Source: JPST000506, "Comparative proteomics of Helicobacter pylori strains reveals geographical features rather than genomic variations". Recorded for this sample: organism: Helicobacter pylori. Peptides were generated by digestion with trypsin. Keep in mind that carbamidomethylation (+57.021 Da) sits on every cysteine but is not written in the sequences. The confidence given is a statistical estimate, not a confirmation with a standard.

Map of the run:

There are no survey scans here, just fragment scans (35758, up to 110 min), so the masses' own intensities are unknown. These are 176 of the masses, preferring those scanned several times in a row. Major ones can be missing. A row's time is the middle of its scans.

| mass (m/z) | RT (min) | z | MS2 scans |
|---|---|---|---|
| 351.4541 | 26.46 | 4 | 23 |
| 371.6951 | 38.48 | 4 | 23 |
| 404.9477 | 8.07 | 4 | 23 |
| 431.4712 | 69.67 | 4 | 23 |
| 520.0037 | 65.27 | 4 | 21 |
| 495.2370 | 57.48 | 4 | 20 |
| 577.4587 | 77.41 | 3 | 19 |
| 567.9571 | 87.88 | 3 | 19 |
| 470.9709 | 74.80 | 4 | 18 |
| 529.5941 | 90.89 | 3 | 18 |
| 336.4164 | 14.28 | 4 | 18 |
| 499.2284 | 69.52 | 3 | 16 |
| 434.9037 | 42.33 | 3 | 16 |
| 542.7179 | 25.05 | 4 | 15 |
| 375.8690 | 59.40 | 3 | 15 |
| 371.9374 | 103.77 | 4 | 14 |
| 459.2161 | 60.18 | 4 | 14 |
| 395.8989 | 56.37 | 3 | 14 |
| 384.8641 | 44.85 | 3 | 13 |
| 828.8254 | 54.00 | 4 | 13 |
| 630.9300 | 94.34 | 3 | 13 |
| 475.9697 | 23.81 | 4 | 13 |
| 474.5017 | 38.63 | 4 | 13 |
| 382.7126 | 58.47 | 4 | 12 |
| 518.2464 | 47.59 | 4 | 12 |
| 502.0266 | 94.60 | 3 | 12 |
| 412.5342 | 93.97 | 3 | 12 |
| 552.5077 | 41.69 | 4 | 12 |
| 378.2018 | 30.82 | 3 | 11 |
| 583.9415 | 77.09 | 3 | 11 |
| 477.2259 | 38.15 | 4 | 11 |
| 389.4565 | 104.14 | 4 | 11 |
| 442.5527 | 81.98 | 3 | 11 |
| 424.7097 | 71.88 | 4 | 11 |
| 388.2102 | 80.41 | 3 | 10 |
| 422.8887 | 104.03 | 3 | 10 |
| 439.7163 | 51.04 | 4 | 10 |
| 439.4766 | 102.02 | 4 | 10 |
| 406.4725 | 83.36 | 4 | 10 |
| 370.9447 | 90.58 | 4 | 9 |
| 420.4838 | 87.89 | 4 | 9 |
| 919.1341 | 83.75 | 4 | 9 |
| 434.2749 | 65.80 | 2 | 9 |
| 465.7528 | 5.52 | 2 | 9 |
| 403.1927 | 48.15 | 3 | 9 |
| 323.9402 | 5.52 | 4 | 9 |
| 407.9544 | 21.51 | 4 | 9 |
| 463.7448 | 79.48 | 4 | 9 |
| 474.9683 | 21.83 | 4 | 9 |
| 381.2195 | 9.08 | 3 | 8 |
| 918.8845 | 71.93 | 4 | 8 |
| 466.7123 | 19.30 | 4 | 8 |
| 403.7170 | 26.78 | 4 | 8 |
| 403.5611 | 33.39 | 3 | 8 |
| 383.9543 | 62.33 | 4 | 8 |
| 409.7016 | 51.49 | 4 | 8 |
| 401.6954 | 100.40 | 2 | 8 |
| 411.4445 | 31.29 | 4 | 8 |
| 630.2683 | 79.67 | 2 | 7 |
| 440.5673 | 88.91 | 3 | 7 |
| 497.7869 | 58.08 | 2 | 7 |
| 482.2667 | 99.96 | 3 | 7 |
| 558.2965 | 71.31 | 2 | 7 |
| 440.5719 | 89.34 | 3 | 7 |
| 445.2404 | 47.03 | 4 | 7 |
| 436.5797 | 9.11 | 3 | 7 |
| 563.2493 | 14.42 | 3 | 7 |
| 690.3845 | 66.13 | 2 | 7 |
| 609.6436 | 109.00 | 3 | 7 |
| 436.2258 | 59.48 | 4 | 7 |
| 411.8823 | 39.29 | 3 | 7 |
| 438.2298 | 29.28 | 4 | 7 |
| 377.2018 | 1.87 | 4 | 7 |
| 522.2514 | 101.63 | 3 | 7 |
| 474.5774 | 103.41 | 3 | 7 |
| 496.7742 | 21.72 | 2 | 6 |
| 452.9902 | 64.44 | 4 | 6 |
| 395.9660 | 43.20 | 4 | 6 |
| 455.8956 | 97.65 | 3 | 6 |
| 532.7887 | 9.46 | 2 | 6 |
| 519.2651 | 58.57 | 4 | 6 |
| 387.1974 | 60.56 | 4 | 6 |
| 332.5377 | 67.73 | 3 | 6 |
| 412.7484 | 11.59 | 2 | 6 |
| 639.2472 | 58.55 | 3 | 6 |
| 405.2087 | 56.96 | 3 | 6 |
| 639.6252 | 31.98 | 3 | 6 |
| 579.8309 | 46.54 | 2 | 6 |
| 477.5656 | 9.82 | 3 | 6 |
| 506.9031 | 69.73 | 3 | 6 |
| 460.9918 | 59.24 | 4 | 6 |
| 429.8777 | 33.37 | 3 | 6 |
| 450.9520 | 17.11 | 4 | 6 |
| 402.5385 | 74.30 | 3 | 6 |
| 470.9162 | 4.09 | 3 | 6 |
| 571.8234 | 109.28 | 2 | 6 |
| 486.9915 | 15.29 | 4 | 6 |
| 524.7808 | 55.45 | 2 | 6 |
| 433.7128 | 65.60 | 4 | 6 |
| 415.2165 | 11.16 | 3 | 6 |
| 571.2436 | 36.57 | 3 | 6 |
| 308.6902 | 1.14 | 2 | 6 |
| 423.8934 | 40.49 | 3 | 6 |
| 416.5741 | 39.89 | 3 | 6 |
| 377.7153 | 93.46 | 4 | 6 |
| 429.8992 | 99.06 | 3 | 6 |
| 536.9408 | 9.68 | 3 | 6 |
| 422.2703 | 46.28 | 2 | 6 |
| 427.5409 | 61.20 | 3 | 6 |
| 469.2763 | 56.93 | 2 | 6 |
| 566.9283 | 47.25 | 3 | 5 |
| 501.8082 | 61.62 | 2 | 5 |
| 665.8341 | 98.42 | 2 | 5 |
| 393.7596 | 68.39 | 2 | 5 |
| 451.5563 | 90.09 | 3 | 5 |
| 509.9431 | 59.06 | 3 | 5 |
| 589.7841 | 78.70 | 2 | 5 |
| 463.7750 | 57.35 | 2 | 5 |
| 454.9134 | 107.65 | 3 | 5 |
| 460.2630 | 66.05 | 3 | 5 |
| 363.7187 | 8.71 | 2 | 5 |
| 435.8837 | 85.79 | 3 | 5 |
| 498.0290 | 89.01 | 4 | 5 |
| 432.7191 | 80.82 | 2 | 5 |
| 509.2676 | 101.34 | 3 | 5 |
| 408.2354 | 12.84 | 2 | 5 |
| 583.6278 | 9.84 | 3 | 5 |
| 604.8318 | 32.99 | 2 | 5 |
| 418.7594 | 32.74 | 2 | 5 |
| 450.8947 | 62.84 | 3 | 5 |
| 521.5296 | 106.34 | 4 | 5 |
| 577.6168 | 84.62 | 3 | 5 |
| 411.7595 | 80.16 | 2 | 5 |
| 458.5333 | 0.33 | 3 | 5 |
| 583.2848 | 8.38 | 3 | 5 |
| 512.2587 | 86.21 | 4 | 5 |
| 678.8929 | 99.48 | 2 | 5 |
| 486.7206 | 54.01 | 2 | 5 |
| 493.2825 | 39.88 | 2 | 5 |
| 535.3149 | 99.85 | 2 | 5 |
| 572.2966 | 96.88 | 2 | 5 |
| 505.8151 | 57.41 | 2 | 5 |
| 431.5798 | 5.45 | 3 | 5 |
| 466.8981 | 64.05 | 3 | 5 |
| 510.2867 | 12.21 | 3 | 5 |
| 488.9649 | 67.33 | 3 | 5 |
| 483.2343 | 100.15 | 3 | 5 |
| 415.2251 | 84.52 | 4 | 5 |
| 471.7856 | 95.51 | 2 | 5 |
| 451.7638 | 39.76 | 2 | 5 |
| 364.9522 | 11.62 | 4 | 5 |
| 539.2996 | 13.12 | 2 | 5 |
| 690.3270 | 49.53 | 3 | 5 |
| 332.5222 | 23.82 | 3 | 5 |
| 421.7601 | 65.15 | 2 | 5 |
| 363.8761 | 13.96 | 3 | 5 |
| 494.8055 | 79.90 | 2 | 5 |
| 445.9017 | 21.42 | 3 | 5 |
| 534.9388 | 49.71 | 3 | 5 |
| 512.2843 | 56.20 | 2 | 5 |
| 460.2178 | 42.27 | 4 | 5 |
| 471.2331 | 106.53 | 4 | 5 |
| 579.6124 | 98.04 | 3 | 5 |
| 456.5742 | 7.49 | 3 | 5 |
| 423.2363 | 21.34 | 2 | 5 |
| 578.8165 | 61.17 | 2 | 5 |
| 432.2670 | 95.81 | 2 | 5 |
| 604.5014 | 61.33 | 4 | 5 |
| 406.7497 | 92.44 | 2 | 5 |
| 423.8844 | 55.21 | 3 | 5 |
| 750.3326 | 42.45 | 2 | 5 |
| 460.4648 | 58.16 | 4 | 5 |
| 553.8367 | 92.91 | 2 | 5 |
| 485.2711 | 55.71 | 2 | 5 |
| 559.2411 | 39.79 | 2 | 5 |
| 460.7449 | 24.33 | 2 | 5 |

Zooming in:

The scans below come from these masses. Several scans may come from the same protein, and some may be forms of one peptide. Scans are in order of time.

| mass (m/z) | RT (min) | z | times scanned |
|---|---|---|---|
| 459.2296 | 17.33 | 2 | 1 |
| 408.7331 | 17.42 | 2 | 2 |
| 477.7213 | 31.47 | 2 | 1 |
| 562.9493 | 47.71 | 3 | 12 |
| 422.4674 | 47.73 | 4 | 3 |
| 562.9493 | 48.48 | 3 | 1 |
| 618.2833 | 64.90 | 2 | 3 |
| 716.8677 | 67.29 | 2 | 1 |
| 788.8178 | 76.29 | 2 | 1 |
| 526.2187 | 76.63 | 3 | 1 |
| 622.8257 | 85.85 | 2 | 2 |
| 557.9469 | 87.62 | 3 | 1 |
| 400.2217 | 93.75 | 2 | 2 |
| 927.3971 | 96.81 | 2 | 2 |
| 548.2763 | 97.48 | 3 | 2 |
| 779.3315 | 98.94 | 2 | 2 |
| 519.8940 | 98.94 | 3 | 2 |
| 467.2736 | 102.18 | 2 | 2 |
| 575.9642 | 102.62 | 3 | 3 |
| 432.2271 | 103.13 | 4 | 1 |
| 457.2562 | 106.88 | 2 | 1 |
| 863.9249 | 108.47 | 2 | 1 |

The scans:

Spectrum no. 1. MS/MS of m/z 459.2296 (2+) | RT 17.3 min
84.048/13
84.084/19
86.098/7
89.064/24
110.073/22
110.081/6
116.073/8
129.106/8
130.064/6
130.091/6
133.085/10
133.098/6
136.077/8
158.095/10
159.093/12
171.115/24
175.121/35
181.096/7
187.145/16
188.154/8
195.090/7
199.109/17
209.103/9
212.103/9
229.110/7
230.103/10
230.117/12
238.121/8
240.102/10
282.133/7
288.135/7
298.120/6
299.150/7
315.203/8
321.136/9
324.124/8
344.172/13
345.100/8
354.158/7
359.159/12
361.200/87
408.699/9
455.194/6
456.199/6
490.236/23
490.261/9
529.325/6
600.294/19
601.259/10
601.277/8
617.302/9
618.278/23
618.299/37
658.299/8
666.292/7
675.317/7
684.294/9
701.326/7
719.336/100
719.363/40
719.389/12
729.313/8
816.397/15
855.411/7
Rank 1: TPTQEWR
Est. probability: 99%
Peak assignments:
158.095  y1-NH3+
159.093  imm. W
171.115  a2+
175.121  y1+
181.096  b2-H2O+
199.109  b2+
344.172  y2-NH3+
361.200  y2+
408.699  y6++
490.236  y3+
600.294  y4-H2O+
601.277  y4-NH3+
618.299  y4+
701.326  y5-H2O+
719.336  y5+
816.397  y6+

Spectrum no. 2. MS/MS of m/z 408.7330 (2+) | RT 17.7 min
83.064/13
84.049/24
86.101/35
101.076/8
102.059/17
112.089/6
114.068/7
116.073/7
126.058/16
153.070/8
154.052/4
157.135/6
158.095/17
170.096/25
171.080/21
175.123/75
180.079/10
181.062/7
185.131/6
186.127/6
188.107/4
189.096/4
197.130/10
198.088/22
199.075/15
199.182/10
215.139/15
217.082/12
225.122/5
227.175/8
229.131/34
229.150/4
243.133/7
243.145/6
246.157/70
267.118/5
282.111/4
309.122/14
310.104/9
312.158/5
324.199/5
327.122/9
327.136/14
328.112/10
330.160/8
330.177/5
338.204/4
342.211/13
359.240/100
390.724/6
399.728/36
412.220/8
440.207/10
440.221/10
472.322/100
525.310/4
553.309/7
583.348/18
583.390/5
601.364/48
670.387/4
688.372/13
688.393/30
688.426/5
Rank 1: QSELLAR
Est. probability: 99%
Peak assignments:
158.095  y1-NH3+
198.088  b2-H2O+
199.075  b2-NH3+
215.139  int. EL-CO
217.082  int. SE
225.122  int. EL-H2O
227.175  int. LL
229.131  y2-NH3+
243.133  int. EL
246.157  y2+
327.136  b3-H2O+
328.112  b3-NH3+
342.211  y3-NH3+
359.240  y3+
399.728  precursor-H2O++
440.207  b4-H2O+
472.322  y4+
583.348  y5-H2O+
601.364  y5+
670.387  y6-H2O+
688.393  y6+

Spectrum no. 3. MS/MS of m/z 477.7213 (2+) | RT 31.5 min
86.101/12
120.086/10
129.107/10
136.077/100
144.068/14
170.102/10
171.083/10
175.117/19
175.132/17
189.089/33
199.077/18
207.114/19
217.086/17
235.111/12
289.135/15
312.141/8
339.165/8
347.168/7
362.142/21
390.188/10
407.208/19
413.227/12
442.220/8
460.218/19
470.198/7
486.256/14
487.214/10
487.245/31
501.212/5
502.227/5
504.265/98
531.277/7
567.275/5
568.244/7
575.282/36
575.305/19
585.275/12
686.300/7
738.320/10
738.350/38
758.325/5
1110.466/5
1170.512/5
Rank 1: DTYAPTMR
Est. probability: 99%
Peak assignments:
136.077  imm. Y
175.117  y1+
189.089  a2+
207.114  int. YA-CO
217.086  b2+
235.111  int. YA
289.135  y2-NH3+
362.142  b3-H2O+
390.188  y3-NH3+
407.208  y3+
486.256  y4-H2O+
487.245  y4-NH3+
504.265  y4+
575.305  y5+
738.350  y6+

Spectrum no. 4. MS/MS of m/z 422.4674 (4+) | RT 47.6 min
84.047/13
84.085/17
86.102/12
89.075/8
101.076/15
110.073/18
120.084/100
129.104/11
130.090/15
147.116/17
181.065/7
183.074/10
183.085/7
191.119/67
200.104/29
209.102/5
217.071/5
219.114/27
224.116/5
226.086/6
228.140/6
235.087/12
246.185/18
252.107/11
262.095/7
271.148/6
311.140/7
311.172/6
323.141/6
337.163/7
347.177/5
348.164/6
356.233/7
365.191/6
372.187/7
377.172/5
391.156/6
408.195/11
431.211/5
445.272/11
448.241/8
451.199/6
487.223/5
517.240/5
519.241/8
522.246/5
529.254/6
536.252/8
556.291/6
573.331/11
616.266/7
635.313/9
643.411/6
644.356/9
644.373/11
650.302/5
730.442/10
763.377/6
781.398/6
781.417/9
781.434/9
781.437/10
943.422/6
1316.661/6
Rank 1: AFAQNM(ox)LNHAQVQAK
Est. probability: 95%
Peak assignments:
110.073  imm. H
191.119  a2+
219.114  b2+
337.163  int. HAQ
365.191  int. LNH
445.272  y4+
448.241  y8++
522.246  b9++
573.331  y5+
635.313  y11++
644.373  y6+
781.434  y7+

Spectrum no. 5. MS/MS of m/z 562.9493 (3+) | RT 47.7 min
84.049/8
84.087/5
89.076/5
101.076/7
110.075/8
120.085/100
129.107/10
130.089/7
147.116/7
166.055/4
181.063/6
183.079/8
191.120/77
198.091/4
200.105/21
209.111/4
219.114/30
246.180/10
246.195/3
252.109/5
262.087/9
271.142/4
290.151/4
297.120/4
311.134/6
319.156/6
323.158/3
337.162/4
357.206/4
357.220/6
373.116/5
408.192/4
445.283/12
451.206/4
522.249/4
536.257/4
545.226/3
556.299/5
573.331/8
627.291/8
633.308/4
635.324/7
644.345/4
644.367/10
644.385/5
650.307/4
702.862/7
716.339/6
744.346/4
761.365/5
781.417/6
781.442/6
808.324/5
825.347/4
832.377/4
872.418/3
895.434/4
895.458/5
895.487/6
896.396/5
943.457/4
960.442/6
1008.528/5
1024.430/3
The same neutral mass as scan 4, in a different charge state and at about the same time. Shared peaks include scan 4's b2+, b9++, y4+, y5+, y6+, y7+ and y11++.
Rank 1: AFAQNM(ox)LNHAQVQAK
Est. probability: 98%
Peak assignments:
110.075  imm. H
120.085  imm. F
130.089  y1-NH3+
147.116  y1+
191.120  a2+
219.114  b2+
290.151  b3+
337.162  int. HAQ
445.283  y4+
451.206  int. NHAQ
522.249  b9++
556.299  y5-NH3+
573.331  y5+
635.324  y11++
644.367  y6+
781.442  y7+
895.487  y8+

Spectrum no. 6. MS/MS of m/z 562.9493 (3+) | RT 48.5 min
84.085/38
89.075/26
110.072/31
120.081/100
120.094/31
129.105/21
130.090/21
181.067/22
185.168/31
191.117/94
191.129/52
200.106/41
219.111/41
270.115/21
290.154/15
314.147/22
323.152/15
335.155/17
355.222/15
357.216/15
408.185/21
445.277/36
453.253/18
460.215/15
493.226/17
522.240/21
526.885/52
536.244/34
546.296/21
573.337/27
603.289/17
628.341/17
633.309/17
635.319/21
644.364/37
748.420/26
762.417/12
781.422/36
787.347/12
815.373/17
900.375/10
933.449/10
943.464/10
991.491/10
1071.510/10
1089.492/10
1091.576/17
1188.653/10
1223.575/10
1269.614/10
Same precursor as scan 5. The peaks in common include scan 5's b2+, b3+, b9++, y4+, y5+, y6+ and y11++.
Rank 1: AFAQNM(ox)LNHAQVQAK
Est. probability: 98%
Peak assignments:
110.072  imm. H
120.081  imm. F
191.117  a2+
219.111  b2+
290.154  b3+
445.277  y4+
522.240  b9++
573.337  y5+
635.319  y11++
644.364  y6+
781.422  y7+
1269.614  y11+

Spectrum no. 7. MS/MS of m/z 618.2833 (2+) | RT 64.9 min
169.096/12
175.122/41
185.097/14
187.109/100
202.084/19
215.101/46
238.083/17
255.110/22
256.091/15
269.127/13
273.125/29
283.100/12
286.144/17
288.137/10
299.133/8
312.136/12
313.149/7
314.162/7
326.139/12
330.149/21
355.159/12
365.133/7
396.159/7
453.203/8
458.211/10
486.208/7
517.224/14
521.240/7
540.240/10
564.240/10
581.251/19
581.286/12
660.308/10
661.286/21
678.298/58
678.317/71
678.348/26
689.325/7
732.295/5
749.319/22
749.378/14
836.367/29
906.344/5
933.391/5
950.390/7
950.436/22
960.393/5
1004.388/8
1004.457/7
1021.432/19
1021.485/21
Rank 1: DVANSAPSFGDR
Est. probability: 90%
Peak assignments:
175.122  y1+
187.109  a2+
202.084  int. NS
215.101  b2+
273.125  y2-NH3+
286.144  b3+
330.149  y3-NH3+
540.240  b6-H2O+
564.240  y5-NH3+
660.308  y6-H2O+
661.286  y6-NH3+
678.317  y6+
749.378  y7+
933.391  y9-NH3+
950.436  y9+
1004.457  y10-NH3+
1021.485  y10+

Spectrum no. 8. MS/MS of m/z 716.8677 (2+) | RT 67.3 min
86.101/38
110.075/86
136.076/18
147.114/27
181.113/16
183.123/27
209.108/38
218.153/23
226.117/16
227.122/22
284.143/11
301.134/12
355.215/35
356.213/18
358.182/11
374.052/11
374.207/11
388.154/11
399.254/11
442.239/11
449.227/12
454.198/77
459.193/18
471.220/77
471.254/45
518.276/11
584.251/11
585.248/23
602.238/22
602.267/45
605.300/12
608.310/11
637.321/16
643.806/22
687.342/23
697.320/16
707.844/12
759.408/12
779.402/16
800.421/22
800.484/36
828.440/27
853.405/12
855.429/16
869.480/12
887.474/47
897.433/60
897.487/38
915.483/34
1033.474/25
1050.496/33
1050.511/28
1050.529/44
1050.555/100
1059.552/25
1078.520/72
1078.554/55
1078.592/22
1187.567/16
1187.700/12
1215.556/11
Rank 1: RAGADMIISYHAK
Est. probability: 98%
Peak assignments:
110.075  imm. H
136.076  imm. Y
147.114  y1+
218.153  y2+
355.215  y3+
356.213  b4+
358.182  b7++
449.227  b9-H2O++
454.198  b5-NH3+
518.276  y4+
584.251  b6-H2O+
585.248  b6-NH3+
602.267  b6+
605.300  y5+
608.310  b11++
828.440  b8+
915.483  b9+
1059.552  y9-H2O+
1078.520  b10+
1187.567  y11-H2O+

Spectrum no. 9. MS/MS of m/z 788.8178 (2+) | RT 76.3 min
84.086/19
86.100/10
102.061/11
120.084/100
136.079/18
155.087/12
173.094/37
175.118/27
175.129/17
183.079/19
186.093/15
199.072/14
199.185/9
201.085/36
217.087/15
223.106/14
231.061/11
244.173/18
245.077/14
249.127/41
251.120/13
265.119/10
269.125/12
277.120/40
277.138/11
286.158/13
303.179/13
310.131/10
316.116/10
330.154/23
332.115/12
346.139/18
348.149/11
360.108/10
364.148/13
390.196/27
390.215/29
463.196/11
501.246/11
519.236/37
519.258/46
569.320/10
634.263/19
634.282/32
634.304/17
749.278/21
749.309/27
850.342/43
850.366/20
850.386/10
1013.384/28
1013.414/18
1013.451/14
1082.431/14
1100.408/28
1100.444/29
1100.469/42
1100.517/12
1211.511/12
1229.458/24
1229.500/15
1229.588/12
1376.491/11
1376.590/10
Rank 1: EAFESYTDDESQR
Est. probability: 99%
Peak assignments:
173.094  a2+
175.118  y1+
183.079  b2-H2O+
201.085  b2+
303.179  y2+
346.139  int. FES-H2O
348.149  b3+
364.148  int. FES
390.215  y3+
501.246  y4-H2O+
519.258  y4+
634.282  y5+
749.309  y6+
850.342  y7+
1013.414  y8+
1082.431  y9-H2O+
1100.444  y9+
1229.500  y10+

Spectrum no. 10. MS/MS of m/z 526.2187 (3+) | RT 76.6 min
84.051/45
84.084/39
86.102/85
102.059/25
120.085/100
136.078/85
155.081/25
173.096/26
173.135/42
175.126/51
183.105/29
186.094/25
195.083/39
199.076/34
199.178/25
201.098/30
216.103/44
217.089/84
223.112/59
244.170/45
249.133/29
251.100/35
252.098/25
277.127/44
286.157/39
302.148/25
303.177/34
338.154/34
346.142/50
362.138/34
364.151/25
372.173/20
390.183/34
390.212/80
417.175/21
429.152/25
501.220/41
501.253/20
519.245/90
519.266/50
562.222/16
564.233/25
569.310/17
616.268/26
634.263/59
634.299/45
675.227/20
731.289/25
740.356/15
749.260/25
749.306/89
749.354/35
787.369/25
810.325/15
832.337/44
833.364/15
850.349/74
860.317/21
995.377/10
The same neutral mass as scan 9, at another charge and at about the same time. Shared peaks include scan 9's y2+, y3+, y4+, y6+ and y7+.
Rank 1: EAFESYTDDESQR
Est. probability: 99%
Peak assignments:
136.078  imm. Y
286.157  y2-NH3+
303.177  y2+
346.142  int. FES-H2O
364.151  int. FES
390.212  y3+
417.175  y7-NH3++
519.245  y4+
564.233  b5+
616.268  y5-H2O+
731.289  y6-H2O+
749.306  y6+
810.325  b7-H2O+
832.337  y7-H2O+
850.349  y7+

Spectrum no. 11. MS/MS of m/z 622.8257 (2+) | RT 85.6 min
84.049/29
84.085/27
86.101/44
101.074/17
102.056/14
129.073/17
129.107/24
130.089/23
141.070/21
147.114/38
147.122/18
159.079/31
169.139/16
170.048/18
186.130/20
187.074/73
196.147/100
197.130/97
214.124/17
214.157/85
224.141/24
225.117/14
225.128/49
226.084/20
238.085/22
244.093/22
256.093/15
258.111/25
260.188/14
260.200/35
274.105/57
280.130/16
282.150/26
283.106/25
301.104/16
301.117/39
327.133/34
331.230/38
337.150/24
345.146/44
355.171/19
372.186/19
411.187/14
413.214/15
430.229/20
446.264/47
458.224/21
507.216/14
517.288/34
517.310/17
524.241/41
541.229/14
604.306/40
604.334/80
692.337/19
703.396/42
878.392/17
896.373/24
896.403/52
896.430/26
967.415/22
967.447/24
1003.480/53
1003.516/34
Rank 1: QLGENVSADALK
Est. probability: 99%
Peak assignments:
101.074  a1+
102.056  imm. E
130.089  y1-NH3+
147.114  y1+
214.157  a2+
224.141  b2-H2O+
225.128  b2-NH3+
256.093  int. SAD-H2O
258.111  int. ADA
260.200  y2+
274.105  int. SAD
282.150  b3-NH3+
283.106  int. GEN-H2O
301.117  int. GEN
331.230  y3+
411.187  b4-NH3+
446.264  y4+
517.288  y5+
524.241  b5-H2O+
604.334  y6+
703.396  y7+
896.403  b9-H2O+
967.447  b10-H2O+
1003.516  y10+

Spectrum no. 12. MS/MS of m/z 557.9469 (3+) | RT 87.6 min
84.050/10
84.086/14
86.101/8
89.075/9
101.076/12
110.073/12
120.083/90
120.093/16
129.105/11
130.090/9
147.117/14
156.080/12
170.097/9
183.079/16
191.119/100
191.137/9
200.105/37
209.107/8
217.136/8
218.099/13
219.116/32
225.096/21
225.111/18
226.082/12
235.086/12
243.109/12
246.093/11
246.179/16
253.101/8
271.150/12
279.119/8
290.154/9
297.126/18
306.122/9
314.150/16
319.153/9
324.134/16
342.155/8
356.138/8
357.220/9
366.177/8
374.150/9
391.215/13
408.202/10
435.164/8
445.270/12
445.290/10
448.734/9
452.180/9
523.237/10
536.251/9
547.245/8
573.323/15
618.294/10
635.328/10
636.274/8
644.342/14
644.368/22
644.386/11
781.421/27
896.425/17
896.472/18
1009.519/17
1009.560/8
Compared with scan 5, this peptide measures about 15.01 Da lighter. The peaks in common include that scan's b2+, b3+ and y6+.
Rank 1: AFAQNMLN(deam)HAQVQAK
Est. probability: 98%
Peak assignments:
110.073  imm. H
120.083  imm. F
191.119  a2+
219.116  b2+
290.154  b3+
314.150  int. AQN
324.134  int. N(deam)HA
366.177  int. LN(deam)H
374.150  int. QNM
391.215  y7++
445.270  y4+
448.734  y8++
644.368  y6+
781.421  y7+
896.472  y8+
1009.560  y9+

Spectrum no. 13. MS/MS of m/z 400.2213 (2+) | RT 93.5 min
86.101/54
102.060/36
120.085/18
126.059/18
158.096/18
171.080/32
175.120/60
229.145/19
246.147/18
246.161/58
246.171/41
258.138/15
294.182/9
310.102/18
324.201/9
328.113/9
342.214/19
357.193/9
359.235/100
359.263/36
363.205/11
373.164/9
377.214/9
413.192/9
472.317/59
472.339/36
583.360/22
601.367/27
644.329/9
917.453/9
Relative to scan 2, this peptide measures about 17.02 Da lighter. The peaks in common include scan 2's y2+, y3+, y4+ and y5+.
Rank 1: (pyro)-QSELLAR
Est. probability: 99%
Peak assignments:
158.096  y1-NH3+
175.120  y1+
246.161  y2+
310.102  b3-H2O+
328.113  b3+
342.214  y3-NH3+
359.235  y3+
472.317  y4+
583.360  y5-H2O+
601.367  y5+

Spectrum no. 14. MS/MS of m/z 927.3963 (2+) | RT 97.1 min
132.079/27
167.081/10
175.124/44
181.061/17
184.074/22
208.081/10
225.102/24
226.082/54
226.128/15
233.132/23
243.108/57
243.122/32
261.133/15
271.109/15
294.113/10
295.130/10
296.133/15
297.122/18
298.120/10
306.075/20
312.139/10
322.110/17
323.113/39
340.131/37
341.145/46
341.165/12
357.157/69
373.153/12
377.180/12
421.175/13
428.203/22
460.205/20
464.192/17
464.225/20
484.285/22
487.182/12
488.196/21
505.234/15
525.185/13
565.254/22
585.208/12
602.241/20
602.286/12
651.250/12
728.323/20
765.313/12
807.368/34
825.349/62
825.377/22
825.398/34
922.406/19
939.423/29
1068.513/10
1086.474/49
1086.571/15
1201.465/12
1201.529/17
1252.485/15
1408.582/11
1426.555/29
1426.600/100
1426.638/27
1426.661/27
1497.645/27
Rank 1: NQNAPQDFNPYTSSDR
Est. probability: 99%
Peak assignments:
225.102  b2-H2O+
226.082  b2-NH3+
243.108  b2+
340.131  b3-NH3+
341.145  int. PQD
357.157  b3+
377.180  y3+
565.254  y5+
728.323  y6+
807.368  y7-H2O+
825.377  y7+
922.406  y8-NH3+
939.423  y8+
1086.474  y9+
1201.529  y10+
1426.638  y12+
1497.645  y13+

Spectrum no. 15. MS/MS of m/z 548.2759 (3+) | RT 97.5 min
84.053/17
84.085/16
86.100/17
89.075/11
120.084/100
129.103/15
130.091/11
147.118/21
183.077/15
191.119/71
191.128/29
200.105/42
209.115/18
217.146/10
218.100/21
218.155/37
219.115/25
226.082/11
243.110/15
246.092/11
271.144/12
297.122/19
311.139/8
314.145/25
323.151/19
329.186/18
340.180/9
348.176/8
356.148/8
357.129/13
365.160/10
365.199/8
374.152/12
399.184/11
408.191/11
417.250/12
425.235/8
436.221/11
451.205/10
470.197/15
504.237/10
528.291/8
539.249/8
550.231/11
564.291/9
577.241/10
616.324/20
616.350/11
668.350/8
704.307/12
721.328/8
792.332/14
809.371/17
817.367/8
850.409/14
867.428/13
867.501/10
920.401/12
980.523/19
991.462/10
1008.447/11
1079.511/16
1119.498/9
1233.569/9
Rank 1: AFAQNMLNHAQAQAK
Est. probability: 90%
Peak assignments:
120.084  imm. F
129.103  y1-H2O+
191.119  a2+
218.155  y2+
219.115  b2+
329.186  y3-NH3+
417.250  y4+
528.291  y5-NH3+
616.350  y6+
850.409  y8-NH3+
980.523  y9+

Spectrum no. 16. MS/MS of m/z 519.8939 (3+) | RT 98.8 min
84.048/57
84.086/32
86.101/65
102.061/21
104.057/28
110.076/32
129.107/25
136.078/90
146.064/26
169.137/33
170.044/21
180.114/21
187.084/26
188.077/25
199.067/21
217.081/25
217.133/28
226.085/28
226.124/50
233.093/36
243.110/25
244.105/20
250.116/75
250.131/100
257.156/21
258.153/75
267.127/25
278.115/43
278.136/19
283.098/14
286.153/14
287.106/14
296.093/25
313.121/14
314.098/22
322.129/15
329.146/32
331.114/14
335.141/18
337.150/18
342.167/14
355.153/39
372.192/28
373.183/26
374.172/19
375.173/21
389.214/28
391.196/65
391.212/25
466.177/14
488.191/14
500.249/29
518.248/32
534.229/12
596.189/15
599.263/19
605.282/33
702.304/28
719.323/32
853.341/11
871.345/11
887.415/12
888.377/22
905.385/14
Rank 1: NYLMMGENSENQK
Est. probability: 99%
Peak assignments:
136.078  imm. Y
250.116  a2+
257.156  y2-H2O+
278.115  b2+
372.192  y3-NH3+
373.183  b3-H2O+
374.172  b3-NH3+
389.214  y3+
391.196  b3+
500.249  y4-H2O+
518.248  y4+
605.282  y5+
702.304  y6-NH3+
719.323  y6+
888.377  y8-NH3+
905.385  y8+

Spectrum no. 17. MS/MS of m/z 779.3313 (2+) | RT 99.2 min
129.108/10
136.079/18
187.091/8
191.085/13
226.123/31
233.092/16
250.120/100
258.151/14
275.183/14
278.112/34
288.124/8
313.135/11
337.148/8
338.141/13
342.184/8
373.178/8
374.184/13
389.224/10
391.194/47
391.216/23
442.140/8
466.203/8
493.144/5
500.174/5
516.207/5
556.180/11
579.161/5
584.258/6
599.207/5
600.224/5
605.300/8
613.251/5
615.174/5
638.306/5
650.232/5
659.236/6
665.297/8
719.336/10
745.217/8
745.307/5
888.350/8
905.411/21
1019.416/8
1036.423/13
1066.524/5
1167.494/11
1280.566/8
Same neutral mass as scan 16, in a different charge state and at about the same time. Shared peaks include scan 16's b2+, b3+ and y6+.
Rank 1: NYLMMGENSENQK
Est. probability: 99%
Peak assignments:
250.120  a2+
278.112  b2+
391.194  b3+
605.300  y5+
719.336  y6+
905.411  y8+
1019.416  y9-NH3+
1036.423  y9+
1167.494  y10+
1280.566  y11+

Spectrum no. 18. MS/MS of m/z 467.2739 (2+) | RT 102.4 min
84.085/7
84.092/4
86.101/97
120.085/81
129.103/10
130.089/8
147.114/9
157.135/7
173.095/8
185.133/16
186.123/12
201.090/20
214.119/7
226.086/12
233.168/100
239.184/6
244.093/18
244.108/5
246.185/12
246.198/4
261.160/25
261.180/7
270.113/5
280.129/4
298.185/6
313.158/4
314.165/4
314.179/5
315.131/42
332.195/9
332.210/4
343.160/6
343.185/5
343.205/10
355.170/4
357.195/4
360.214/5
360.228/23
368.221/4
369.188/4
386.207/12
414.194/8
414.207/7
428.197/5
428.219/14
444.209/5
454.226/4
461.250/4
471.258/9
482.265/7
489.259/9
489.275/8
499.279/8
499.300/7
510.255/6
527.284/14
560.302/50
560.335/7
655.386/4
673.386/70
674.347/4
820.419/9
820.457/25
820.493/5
Rank 1: IFLAENVK
Est. probability: 99%
Peak assignments:
129.103  y1-H2O+
130.089  y1-NH3+
147.114  y1+
233.168  a2+
246.185  y2+
261.160  b2+
315.131  int. AEN
332.195  int. FLA
343.160  int. ENV
360.228  y3+
471.258  y4-H2O+
489.259  y4+
560.302  y5+
655.386  y6-H2O+
673.386  y6+
820.457  y7+

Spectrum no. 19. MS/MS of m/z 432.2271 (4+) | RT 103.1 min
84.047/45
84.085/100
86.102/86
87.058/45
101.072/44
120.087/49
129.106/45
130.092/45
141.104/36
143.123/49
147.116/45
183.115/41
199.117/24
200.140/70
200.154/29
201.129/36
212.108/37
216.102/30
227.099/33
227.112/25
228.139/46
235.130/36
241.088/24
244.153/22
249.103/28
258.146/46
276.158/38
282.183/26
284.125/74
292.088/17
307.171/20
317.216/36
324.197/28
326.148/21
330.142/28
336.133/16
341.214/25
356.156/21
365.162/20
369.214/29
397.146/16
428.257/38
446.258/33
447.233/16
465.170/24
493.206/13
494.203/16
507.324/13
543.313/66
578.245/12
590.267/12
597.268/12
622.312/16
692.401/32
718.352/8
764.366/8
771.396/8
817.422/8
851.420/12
Rank 1: NLISQSTNPNNPEGLK
Est. probability: 90%
Peak assignments:
101.072  imm. Q
200.140  a2+
317.216  y3+
324.197  b3-NH3+
341.214  b3+
428.257  b4+
446.258  y4+
543.313  y5+
771.396  y7+
851.420  y8-NH3+

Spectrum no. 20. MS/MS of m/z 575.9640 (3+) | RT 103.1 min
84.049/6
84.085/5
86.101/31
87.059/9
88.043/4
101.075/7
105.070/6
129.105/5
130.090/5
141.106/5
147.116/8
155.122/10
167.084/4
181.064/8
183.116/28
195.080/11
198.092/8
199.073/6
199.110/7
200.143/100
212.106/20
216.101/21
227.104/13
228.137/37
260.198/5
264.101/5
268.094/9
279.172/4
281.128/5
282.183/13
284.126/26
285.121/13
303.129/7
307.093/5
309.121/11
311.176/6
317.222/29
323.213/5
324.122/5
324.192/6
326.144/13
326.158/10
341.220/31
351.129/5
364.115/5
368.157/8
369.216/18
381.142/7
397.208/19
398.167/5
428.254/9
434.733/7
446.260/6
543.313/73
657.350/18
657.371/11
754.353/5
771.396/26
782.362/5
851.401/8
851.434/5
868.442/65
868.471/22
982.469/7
Same neutral mass as scan 19, in a different charge state and at about the same time. Shared peaks include that scan's b3+, b4+, y3+, y4+, y5+ and y7+.
Rank 1: NLISQSTNPNNPEGLK
Est. probability: 99%
Peak assignments:
147.116  y1+
199.110  int. PE-CO
200.143  a2+
212.106  int. NP
216.101  int. SQ
227.104  int. PE
228.137  b2+
260.198  y2+
284.126  int. PEG
285.121  int. SQS-H2O
303.129  int. SQS
317.222  y3+
323.213  b3-H2O+
324.192  b3-NH3+
341.220  b3+
397.208  int. PEGL
398.167  int. NPEG
428.254  b4+
434.733  y8++
446.260  y4+
543.313  y5+
657.350  y6+
771.396  y7+
851.434  y8-NH3+
868.442  y8+

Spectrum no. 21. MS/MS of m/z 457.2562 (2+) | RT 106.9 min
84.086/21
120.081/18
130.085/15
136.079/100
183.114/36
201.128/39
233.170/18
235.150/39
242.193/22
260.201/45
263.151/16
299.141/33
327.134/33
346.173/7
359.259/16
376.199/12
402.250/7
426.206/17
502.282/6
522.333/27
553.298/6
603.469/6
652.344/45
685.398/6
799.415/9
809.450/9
Rank 1: EVYYVLK
Est. probability: 98%
Peak assignments:
130.085  y1-NH3+
260.201  y2+
359.259  y3+
522.333  y4+
685.398  y5+

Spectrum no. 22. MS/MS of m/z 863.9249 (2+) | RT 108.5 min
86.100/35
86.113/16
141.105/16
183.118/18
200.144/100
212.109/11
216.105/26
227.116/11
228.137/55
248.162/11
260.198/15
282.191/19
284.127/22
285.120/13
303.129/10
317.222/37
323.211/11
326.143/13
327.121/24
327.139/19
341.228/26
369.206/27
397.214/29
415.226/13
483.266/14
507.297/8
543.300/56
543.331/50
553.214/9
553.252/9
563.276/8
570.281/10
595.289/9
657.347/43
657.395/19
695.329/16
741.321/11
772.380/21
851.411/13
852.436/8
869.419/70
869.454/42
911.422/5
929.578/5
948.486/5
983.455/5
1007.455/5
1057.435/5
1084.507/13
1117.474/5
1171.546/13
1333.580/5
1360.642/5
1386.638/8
Compared with scan 20, this peptide measures about 0.97 Da heavier. The peaks in common include that scan's b2+, y2+, y3+, y5+ and y6+. Moved by the same mass: that scan's y8+ to 869.419.
Rank 1: NLISQSTNPN(deam)NPEGLK
Est. probability: 90%
Next best: NLISQSTNPNN(deam)PEGLK (confidence 10%)
These differ only in where the modification sits.
Peak assignments (top candidate):
228.137  b2+
260.198  y2+
303.129  int. SQS
317.222  y3+
323.211  b3-H2O+
543.300  y5+
657.347  y6+
772.380  y7+
851.411  y8-H2O+
869.419  y8+
983.455  y9+
1084.507  y10+
1171.546  y11+
1386.638  y13+

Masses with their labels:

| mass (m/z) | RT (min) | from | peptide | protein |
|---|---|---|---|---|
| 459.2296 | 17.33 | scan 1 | TPTQEWR | DUF262 domain-containing protein (A0A7K1P1V9) |
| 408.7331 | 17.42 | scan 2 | QSELLAR | Putative Outer membrane protein (A0A6F8EKS1) |
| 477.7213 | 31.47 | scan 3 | DTYAPTMR | Cytosine-specific methyltransferase (A0A496H221) |
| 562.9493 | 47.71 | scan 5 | AFAQNM(ox)LNHAQVQAK | a variant or close relative of Putative Outer membrane protein (A0A6F8EKS1) |
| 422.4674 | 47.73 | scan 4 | AFAQNM(ox)LNHAQVQAK | a variant or close relative of Putative Outer membrane protein (A0A6F8EKS1) |
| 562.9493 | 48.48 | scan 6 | AFAQNM(ox)LNHAQVQAK | a variant or close relative of Putative Outer membrane protein (A0A6F8EKS1) |
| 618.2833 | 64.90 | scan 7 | DVANSAPSFGDR | hemB |
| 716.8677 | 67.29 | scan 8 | RAGADMIISYHAK | hemB |
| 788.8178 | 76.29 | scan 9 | EAFESYTDDESQR | a variant or close relative of DUF262 domain-containing protein (A0A7K1P1V9) |
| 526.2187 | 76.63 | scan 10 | EAFESYTDDESQR | a variant or close relative of DUF262 domain-containing protein (A0A7K1P1V9) |
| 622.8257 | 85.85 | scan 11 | QLGENVSADALK | a variant or close relative of DUF262 domain-containing protein (A0A7K1P1V9) |
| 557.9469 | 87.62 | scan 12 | AFAQNMLN(deam)HAQVQAK | a variant or close relative of Putative Outer membrane protein (A0A6F8EKS1) |
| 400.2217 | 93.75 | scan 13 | (pyro)-QSELLAR | Putative Outer membrane protein (A0A6F8EKS1) |
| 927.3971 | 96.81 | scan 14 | NQNAPQDFNPYTSSDR | Putative Outer membrane protein (A0A6F8EKS1) |
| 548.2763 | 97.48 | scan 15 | AFAQNMLNHAQAQAK | a variant or close relative of Putative Outer membrane protein (A0A6F8EKS1) |
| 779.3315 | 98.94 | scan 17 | NYLMMGENSENQK | a variant or close relative of DUF262 domain-containing protein (A0A7K1P1V9) |
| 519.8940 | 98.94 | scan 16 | NYLMMGENSENQK | a variant or close relative of DUF262 domain-containing protein (A0A7K1P1V9) |
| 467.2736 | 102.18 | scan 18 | IFLAENVK | Cytosine-specific methyltransferase (A0A496H221) |
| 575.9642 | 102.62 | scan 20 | NLISQSTNPNNPEGLK | Putative Outer membrane protein (A0A6F8EKS1) |
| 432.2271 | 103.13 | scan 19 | NLISQSTNPNNPEGLK | Putative Outer membrane protein (A0A6F8EKS1) |
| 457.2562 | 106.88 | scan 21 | EVYYVLK | a variant or close relative of DUF262 domain-containing protein (A0A7K1P1V9) |
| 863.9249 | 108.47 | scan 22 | NLISQSTNPN(deam)NPEGLK (site uncertain) | Putative Outer membrane protein (A0A6F8EKS1) |

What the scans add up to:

- Scans 1, 9, 10, 11, 16, 17 and 21: 5 peptides of DUF262 domain-containing protein (F7218_07475, A0A7K1P1V9) or of its close relatives.
- Scans 2, 4, 5, 6, 12, 13, 14, 15, 19, 20 and 22: 5 peptides of Putative Outer membrane protein (A0A6F8EKS1) or of its close relatives.
- Scans 3 and 18: 2 peptides of Cytosine-specific methyltransferase (DD751_07135, A0A496H221). These scans cover residues 118-125 and 233-240 of its 311 residues.
- Scans 7 and 8: 2 peptides of Delta-aminolevulinic acid dehydratase (hemB, P56074). These scans cover residues 204-215 and 302-314 of its 323 residues.